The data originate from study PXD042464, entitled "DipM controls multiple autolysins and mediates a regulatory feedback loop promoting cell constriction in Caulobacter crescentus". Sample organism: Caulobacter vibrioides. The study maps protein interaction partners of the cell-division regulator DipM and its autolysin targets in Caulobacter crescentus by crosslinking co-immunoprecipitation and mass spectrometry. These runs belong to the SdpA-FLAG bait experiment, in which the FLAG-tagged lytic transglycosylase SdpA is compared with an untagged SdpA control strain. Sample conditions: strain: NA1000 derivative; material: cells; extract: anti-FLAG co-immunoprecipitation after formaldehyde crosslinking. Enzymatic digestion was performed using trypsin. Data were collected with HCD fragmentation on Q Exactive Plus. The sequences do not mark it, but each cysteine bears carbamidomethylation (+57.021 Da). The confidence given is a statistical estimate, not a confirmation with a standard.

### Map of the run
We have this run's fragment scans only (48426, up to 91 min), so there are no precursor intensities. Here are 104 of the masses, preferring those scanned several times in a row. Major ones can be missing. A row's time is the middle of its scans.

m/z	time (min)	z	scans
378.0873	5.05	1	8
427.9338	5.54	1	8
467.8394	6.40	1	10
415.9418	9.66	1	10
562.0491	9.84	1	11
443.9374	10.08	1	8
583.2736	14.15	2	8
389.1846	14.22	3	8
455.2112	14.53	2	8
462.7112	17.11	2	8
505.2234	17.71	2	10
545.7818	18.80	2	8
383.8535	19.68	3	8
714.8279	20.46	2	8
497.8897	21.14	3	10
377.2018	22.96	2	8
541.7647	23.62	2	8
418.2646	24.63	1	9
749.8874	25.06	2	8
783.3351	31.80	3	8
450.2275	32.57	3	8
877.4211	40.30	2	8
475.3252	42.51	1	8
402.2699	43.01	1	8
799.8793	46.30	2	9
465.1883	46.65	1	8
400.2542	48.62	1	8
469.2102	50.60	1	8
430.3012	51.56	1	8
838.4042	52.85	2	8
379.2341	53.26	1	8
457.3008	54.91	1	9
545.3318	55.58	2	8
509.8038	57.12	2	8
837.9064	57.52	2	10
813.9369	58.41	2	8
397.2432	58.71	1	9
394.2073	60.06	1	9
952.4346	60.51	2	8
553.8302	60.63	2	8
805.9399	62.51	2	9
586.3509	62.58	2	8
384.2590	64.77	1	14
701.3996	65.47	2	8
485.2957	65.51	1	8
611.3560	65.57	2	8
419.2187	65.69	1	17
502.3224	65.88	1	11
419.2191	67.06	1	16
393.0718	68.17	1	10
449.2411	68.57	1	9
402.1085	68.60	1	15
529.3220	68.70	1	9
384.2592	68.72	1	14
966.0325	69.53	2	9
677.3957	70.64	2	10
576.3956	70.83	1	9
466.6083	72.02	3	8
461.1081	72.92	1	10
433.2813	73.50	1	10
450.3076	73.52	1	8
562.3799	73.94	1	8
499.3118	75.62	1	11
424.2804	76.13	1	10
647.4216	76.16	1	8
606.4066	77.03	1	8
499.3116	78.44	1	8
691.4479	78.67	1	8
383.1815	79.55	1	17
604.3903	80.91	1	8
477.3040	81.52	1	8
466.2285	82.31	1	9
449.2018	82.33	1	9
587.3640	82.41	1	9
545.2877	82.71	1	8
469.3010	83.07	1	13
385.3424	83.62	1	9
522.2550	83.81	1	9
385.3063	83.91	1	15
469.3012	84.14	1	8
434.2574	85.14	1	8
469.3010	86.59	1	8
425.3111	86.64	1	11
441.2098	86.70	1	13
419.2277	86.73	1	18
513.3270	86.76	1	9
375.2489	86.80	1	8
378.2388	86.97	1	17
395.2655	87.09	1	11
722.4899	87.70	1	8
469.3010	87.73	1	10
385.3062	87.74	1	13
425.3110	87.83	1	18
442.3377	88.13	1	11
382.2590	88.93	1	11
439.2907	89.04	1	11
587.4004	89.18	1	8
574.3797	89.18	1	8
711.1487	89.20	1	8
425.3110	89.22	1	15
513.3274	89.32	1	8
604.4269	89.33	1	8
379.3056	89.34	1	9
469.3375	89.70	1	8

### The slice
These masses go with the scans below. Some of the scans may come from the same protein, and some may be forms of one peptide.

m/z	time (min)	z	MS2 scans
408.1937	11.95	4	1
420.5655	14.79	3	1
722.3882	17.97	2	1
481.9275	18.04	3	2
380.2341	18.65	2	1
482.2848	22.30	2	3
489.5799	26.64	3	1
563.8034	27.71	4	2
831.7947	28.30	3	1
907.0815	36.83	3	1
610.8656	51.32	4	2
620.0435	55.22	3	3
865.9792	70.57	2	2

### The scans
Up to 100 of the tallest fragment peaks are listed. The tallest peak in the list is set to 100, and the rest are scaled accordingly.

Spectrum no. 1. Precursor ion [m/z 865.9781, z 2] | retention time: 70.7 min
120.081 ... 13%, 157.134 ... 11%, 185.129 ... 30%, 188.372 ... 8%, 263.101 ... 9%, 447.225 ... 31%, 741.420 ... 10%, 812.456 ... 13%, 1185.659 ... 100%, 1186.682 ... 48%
Assignment: ALFDVPYLAPEVQLR
Match probability: 90%
Protein: UDP-N-acetylglucosamine--N-acetylmuramyl-(pentapeptide) pyrophosphoryl-undecaprenol N-acetylglucosamine transferase (murG, B8H091)
Labelled peaks:
* 741.420 = y6
* 812.456 = y7
* 1185.659 = y10
* 185.129 = b2
* 447.225 = b4
* 157.134 = a2
* 263.101 = FD internal
* 120.081 = immonium F

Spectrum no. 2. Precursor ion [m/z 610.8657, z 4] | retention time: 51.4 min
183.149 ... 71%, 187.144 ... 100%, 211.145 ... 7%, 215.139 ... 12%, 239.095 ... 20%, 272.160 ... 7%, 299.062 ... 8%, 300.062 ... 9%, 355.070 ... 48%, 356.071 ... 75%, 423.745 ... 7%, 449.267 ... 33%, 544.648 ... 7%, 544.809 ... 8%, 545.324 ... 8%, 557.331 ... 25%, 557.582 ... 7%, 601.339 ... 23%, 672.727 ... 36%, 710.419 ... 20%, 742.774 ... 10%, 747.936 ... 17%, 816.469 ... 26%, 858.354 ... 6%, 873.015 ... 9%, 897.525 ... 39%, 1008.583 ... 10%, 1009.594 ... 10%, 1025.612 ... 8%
Assignment: TLPIGTIIHNIELKPAKGGQIAR
Match probability: 90%
Protein: Large ribosomal subunit protein uL2 (rplB, B8H4D7)
Labelled peaks:
* 601.339 = y6
* 897.525 = y9
* 449.267 = y9++
* 1025.612 = y10
* 747.936 = y14++
* 816.469 = y15++
* 544.648 = y15+++
* 873.015 = y16++
* 1008.583 = y19++
* 672.727 = y19+++
* 710.419 = y20+++
* 742.774 = y21+++
* 557.331 = y21++++
* 215.139 = b2
* 187.144 = a2
* 183.149 = LP-CO internal
* 211.145 = LP internal
* 272.160 = IGT internal
* 557.582 = y21++++ iso1

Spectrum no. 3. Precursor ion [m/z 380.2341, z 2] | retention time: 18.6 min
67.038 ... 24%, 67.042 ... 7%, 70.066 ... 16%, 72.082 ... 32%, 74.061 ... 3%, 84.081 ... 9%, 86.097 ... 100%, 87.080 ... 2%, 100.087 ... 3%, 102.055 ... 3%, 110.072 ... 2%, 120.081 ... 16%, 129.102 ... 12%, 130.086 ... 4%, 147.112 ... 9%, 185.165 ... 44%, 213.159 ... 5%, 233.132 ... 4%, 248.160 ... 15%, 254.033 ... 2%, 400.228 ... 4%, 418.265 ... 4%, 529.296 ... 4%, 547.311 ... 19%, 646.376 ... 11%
Assignment: LVEGLTK
Match probability: 99%
Protein: Large ribosomal subunit protein uL2 (rplB, B8H4D7)
Labelled peaks:
* 147.112 = y1
* 248.160 = y2
* 418.265 = y4
* 547.311 = y5
* 646.376 = y6
* 213.159 = b2
* 129.102 = y1-H2O
* 130.086 = y1-NH3
* 529.296 = y5-H2O
* 185.165 = a2
* 72.082 = immonium V
* 74.061 = immonium T
* 84.081 = immonium K-NH3
* 86.097 = immonium L/I
* 102.055 = immonium E

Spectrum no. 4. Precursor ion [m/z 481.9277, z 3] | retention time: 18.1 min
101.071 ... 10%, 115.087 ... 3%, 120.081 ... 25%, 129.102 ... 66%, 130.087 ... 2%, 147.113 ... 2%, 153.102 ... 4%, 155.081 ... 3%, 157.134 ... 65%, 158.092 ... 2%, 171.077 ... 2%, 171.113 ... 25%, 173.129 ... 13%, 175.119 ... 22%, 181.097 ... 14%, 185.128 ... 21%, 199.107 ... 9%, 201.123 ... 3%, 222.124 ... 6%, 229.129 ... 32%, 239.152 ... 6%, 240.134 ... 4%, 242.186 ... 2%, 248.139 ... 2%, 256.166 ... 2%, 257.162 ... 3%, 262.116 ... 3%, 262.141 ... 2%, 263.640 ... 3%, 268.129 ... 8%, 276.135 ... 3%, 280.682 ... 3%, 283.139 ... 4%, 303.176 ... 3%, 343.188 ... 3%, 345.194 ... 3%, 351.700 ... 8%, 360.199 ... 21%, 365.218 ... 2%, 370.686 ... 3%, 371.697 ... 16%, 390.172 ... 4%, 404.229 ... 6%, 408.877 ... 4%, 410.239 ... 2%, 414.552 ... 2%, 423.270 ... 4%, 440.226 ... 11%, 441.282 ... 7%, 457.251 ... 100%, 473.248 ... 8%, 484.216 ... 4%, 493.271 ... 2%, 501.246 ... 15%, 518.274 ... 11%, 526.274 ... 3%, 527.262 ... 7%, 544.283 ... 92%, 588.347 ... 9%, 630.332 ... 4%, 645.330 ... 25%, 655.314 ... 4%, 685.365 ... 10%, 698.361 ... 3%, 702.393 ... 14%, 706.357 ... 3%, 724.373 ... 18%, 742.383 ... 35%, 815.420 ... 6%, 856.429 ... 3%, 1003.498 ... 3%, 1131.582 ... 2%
Assignment: ALKQFNPTSPGQR
Match probability: 99%
Protein: Large ribosomal subunit protein uL2 (rplB, B8H4D7)
Labelled peaks:
* 175.119 = y1
* 303.176 = y2
* 360.199 = y3
* 457.251 = y4
* 229.129 = y4++
* 544.283 = y5
* 645.330 = y6
* 742.383 = y7
* 371.697 = y7++
* 856.429 = y8
* 1003.498 = y9
* 630.332 = y11++
* 185.128 = b2
* 441.282 = b4
* 588.347 = b5
* 702.393 = b6
* 351.700 = b6++
* 158.092 = y1-NH3
* 440.226 = y4-NH3
* 526.274 = y5-H2O
* 527.262 = y5-NH3
* 263.640 = y5-H2O++
* 724.373 = y7-H2O
* 423.270 = b4-H2O
* 685.365 = b6-NH3
* 343.188 = b6-NH3++
* 157.134 = a2
* 155.081 = PG internal
* 171.113 = PT-CO internal
* 181.097 = PT-H2O internal
* 199.107 = PT internal
* 242.186 = LK internal
* 248.139 = QF-CO internal
* 257.162 = KQ internal
* 262.116 = FN internal
* 276.135 = QF internal
* 283.139 = PGQ internal
* 404.229 = KQF internal
* 518.274 = KQFN internal
* 101.071 = immonium Q
* 120.081 = immonium F

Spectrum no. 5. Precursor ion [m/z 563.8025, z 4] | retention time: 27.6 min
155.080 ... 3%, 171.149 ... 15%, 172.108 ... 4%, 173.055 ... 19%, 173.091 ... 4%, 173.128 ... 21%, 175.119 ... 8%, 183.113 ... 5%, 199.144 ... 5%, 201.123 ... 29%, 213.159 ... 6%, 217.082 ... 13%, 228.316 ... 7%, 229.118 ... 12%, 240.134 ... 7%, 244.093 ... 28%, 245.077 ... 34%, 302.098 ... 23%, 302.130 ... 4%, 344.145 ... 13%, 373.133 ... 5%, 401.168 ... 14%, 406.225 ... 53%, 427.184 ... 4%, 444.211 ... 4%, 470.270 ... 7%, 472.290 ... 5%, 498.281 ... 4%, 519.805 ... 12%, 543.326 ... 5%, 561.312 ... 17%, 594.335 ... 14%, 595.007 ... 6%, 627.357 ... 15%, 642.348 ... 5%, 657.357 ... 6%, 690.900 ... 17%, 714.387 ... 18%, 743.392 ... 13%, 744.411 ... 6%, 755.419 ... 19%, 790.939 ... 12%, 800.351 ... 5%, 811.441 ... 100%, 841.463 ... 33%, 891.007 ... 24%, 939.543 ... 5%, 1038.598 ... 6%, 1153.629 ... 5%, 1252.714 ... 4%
Assignment: AGDEVVTAEKVDVKPGNASPLR
Match probability: 99%
Protein: Large ribosomal subunit protein uL2 (rplB, B8H4D7)
Labelled peaks:
* 175.119 = y1
* 472.290 = y4
* 543.326 = y5
* 714.387 = y7
* 811.441 = y8
* 406.225 = y8++
* 939.543 = y9
* 470.270 = y9++
* 1038.598 = y10
* 519.805 = y10++
* 1153.629 = y11
* 1252.714 = y12
* 690.900 = y13++
* 755.419 = y14++
* 790.939 = y15++
* 841.463 = y16++
* 561.312 = y16+++
* 891.007 = y17++
* 594.335 = y17+++
* 627.357 = y18+++
* 244.093 = b3
* 373.133 = b4
* 155.080 = PG internal
* 171.149 = VV-CO internal
* 173.055 = GD internal
* 173.091 = TA internal
* 173.128 = VT-CO internal
* 183.113 = VT-H2O internal
* 199.144 = VV internal
* 201.123 = VT internal
* 217.082 = DE-CO internal
* 229.118 = EV internal
* 245.077 = DE internal
* 302.098 = GDE internal
* 344.145 = DEV internal
* 401.168 = GDEV internal

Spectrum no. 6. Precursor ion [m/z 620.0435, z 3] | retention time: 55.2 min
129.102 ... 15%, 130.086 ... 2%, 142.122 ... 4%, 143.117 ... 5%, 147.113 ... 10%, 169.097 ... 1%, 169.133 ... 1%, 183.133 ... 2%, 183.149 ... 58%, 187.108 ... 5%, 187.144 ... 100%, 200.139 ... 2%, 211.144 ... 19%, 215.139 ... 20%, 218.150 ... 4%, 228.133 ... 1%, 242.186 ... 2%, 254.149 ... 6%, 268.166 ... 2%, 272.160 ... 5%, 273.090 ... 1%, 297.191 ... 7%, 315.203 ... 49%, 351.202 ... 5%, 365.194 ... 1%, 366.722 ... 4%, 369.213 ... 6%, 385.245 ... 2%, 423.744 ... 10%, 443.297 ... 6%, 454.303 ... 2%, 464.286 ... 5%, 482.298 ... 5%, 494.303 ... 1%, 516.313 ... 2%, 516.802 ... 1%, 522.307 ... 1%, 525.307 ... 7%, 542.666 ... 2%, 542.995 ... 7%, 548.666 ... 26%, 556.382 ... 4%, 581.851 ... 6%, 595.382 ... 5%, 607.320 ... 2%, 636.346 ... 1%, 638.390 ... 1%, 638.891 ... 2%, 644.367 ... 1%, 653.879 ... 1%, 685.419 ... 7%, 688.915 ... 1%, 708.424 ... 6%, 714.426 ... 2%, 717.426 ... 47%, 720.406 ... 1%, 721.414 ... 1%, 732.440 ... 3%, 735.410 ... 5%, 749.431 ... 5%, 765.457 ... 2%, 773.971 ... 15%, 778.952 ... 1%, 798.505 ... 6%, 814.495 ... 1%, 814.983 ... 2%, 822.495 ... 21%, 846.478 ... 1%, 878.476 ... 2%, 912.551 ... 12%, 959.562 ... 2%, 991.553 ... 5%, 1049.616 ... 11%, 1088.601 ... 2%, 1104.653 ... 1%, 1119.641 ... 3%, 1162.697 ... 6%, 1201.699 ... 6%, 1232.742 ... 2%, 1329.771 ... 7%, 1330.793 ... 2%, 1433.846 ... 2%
Compared with scan 2, the neutral mass is about 582.33 Da lighter. The peaks in common include that scan's b2. Moved by the same mass, divided by the ion's charge: scan 2's y9 to 315.203 (y3 here), y10 to 443.297 (y4 here), y15++ to 525.307 (y9++ here), y16++ to 581.851 (y10++ here), y19++ to 717.426 (y13++ here).
Assignment: TLPIGTIIHNIELKPAK
Match probability: 99%
Protein: Large ribosomal subunit protein uL2 (rplB, B8H4D7)
Labelled peaks:
* 147.113 = y1
* 218.150 = y2
* 315.203 = y3
* 443.297 = y4
* 556.382 = y5
* 685.419 = y6
* 798.505 = y7
* 912.551 = y8
* 1049.616 = y9
* 525.307 = y9++
* 1162.697 = y10
* 581.851 = y10++
* 638.390 = y11++
* 688.915 = y12++
* 1433.846 = y13
* 717.426 = y13++
* 773.971 = y14++
* 516.313 = y14+++
* 822.495 = y15++
* 548.666 = y15+++
* 215.139 = b2
* 482.298 = b5
* 129.102 = y1-H2O
* 130.086 = y1-NH3
* 200.139 = y2-H2O
* 297.191 = y3-H2O
* 765.457 = y14-NH3++
* 464.286 = b5-H2O
* 187.144 = a2
* 454.303 = a5
* 169.097 = PA internal
* 183.149 = LP-CO internal
* 211.144 = LP internal
* 228.133 = NI internal
* 242.186 = LK internal
* 254.149 = IGT-H2O internal
* 268.166 = PIG internal
* 272.160 = IGT internal
* 365.194 = IHN internal
* 369.213 = PIGT internal
* 385.245 = IGTI internal
* 595.382 = PIGTII internal
* 638.891 = y11++ iso1

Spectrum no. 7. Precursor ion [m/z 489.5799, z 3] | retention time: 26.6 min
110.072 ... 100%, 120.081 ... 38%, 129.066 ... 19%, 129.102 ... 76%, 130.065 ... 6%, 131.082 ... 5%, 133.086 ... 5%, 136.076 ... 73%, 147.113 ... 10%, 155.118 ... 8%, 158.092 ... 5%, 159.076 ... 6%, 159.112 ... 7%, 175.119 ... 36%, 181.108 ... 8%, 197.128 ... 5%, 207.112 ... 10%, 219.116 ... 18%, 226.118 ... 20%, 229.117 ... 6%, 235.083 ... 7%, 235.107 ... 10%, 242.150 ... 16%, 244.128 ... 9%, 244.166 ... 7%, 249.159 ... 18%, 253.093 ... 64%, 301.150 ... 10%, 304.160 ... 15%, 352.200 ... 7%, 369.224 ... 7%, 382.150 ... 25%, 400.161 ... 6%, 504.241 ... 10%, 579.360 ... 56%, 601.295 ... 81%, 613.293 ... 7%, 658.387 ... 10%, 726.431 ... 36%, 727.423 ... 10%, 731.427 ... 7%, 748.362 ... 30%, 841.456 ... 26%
Assignment: GALYADKFPAEER
Match probability: 99%
Protein: UDP-N-acetylglucosamine--N-acetylmuramyl-(pentapeptide) pyrophosphoryl-undecaprenol N-acetylglucosamine transferase (murG, B8H091)
Labelled peaks:
* 175.119 = y1
* 304.160 = y2
* 504.241 = y4
* 601.295 = y5
* 301.150 = y5++
* 748.362 = y6
* 613.293 = y10++
* 129.066 = b2
* 242.150 = b3
* 158.092 = y1-NH3
* 120.081 = immonium F
* 136.076 = immonium Y
Apparently also in the isolation window: HDFPLPPR (2+, m/z 489.76): b2 253.093, y3 369.224, b3 400.161, y5 579.360, y6 726.431, y7 841.456

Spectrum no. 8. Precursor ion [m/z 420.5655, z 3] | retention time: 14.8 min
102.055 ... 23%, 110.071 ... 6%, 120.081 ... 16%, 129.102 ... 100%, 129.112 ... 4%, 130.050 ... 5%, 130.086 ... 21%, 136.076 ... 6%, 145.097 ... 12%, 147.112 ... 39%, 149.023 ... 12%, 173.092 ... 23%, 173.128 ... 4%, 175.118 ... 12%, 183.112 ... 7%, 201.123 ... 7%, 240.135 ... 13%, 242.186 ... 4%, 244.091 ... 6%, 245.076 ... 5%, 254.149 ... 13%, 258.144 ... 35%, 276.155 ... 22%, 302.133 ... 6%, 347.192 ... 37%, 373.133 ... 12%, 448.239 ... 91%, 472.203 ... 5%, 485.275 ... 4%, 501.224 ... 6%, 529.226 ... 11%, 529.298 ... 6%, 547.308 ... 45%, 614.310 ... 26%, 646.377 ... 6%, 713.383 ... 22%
Assignment: LKAGDEVVTAEK
Match probability: 99%
Protein: Large ribosomal subunit protein uL2 (rplB, B8H4D7)
Labelled peaks:
* 147.112 = y1
* 276.155 = y2
* 347.192 = y3
* 448.239 = y4
* 547.308 = y5
* 646.377 = y6
* 242.186 = b2
* 485.275 = b5
* 614.310 = b6
* 713.383 = b7
* 129.102 = y1-H2O
* 130.086 = y1-NH3
* 258.144 = y2-H2O
* 529.298 = y5-H2O
* 145.097 = TA-CO internal
* 173.092 = TA internal
* 173.128 = VT-CO internal
* 183.112 = VT-H2O internal
* 201.123 = VT internal
* 244.091 = AGD internal
* 245.076 = DE internal
* 302.133 = TAE internal
* 373.133 = AGDE internal
* 102.055 = immonium E

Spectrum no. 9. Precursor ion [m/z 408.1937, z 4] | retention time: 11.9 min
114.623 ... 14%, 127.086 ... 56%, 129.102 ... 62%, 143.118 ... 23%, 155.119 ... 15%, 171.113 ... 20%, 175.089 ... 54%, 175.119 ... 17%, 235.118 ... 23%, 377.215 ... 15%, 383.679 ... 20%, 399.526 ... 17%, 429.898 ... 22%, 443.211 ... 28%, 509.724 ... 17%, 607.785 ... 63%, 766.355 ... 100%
Assignment: VAMNPVDHPHGGGEGR
Match probability: 85%
Also possible: another sequence or form, probability 15%
Protein: Large ribosomal subunit protein uL2 (rplB, B8H4D7)
Labelled peaks:
* 175.119 = y1
* 766.355 = y8
* 383.679 = y8++
* 509.724 = y10++
* 607.785 = y12++
* 171.113 = b2
* 443.211 = y9-H2O++
* 143.118 = a2
* 235.118 = HP internal

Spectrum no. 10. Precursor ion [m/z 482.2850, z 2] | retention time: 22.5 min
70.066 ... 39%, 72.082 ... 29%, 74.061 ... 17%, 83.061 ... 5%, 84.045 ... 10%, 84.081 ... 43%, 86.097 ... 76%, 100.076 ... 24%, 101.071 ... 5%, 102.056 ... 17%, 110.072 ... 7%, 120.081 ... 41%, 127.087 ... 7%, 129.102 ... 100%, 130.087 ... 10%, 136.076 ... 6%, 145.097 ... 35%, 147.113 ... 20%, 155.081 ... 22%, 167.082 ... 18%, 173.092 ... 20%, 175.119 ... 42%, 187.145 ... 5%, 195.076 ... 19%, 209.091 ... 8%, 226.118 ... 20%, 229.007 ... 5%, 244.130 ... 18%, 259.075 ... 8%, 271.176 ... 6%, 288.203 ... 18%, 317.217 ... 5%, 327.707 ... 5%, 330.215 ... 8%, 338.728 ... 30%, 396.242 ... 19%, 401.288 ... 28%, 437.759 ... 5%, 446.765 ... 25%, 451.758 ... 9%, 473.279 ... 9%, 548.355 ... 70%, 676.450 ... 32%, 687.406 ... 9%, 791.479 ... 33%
Assignment: ATDKFIIR
Match probability: 99%
Protein: Large ribosomal subunit protein uL2 (rplB, B8H4D7)
Labelled peaks:
* 175.119 = y1
* 288.203 = y2
* 401.288 = y3
* 548.355 = y4
* 676.450 = y5
* 338.728 = y5++
* 791.479 = y6
* 396.242 = y6++
* 446.765 = y7++
* 173.092 = b2
* 271.176 = y2-NH3
* 330.215 = y5-NH3++
* 437.759 = y7-H2O++
* 155.081 = b2-H2O
* 145.097 = a2
* 473.279 = precursor-H2O++
* 244.130 = DK internal
* 74.061 = immonium T
* 84.081 = immonium K-NH3
* 86.097 = immonium L/I
* 120.081 = immonium F

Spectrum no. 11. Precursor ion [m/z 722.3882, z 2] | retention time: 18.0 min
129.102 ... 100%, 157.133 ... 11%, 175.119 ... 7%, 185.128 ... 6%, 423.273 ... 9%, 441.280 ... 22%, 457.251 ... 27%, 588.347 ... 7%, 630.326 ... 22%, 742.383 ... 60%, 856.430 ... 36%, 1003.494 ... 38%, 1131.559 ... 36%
Same neutral mass as scan 4, at another charge and at about the same time. Shared peaks include scan 4's b4, b5, y1, y4, y7, y8, y9 and y11++.
Assignment: ALKQFNPTSPGQR
Match probability: 99%
Protein: Large ribosomal subunit protein uL2 (rplB, B8H4D7)
Labelled peaks:
* 175.119 = y1
* 457.251 = y4
* 742.383 = y7
* 856.430 = y8
* 1003.494 = y9
* 1131.559 = y10
* 630.326 = y11++
* 185.128 = b2
* 441.280 = b4
* 588.347 = b5
* 423.273 = b4-H2O
* 157.133 = a2

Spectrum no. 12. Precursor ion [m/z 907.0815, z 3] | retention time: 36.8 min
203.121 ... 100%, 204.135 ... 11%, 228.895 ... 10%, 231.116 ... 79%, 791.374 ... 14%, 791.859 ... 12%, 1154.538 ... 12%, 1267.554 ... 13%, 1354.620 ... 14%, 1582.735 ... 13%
Assignment: MVLDTCM(ox)ATVGAVSNPDHMNQNLGK
Match probability: 60%
Also possible: another sequence or form, probability 40%
Protein: Large ribosomal subunit protein uL2 (rplB, B8H4D7), if the peptide is right
Labelled peaks:
* 204.135 = y2
* 1354.620 = y12
* 791.374 = y15++
* 231.116 = b2
* 203.121 = a2

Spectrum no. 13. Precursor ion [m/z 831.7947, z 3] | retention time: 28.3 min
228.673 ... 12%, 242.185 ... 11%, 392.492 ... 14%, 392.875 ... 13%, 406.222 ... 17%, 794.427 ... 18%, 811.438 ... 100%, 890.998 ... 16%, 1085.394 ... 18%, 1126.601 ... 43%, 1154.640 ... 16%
Against scan 5, the neutral mass is about 241.18 Da heavier. Shared peaks include scan 5's y8, y8++ and y17++.
Assignment: LKAGDEVVTAEKVDVKPGNASPLR
Match probability: 60%
Also possible: another sequence or form, probability 40%
Protein: Large ribosomal subunit protein uL2 (rplB, B8H4D7), if the peptide is right
Labelled peaks:
* 811.438 = y8
* 406.222 = y8++
* 890.998 = y17++
* 1126.601 = y22++
* 242.185 = b2
* 794.427 = b8-H2O

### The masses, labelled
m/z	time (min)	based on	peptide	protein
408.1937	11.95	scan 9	VAMNPVDHPHGGGEGR	rplB
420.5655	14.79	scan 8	LKAGDEVVTAEK	rplB
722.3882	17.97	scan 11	ALKQFNPTSPGQR	rplB
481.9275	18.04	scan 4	ALKQFNPTSPGQR	rplB
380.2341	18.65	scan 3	LVEGLTK	rplB
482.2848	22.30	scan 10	ATDKFIIR	rplB
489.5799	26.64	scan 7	GALYADKFPAEER	murG
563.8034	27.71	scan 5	AGDEVVTAEKVDVKPGNASPLR	rplB
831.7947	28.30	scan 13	LKAGDEVVTAEKVDVKPGNASPLR (uncertain)	rplB, if the peptide is right
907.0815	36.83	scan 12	MVLDTCM(ox)ATVGAVSNPDHMNQNLGK (uncertain)	rplB, if the peptide is right
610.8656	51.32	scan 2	TLPIGTIIHNIELKPAKGGQIAR	rplB
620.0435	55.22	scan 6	TLPIGTIIHNIELKPAK	rplB
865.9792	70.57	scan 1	ALFDVPYLAPEVQLR	murG

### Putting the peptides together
- Scans 1 and 7: 2 peptides of UDP-N-acetylglucosamine--N-acetylmuramyl-(pentapeptide) pyrophosphoryl-undecaprenol N-acetylglucosamine transferase (murG, B8H091). These scans cover residues 41-53 and 171-185 of its 361 residues.
- Scans 2, 3, 4, 5, 6, 8, 9, 10 and 11: 8 peptides of Large ribosomal subunit protein uL2 (rplB, B8H4D7). These scans cover residues 2-14, 33-39, 110-156, 223-238 and 263-270 of its 279 residues. Scans 12 and 13 may belong here too.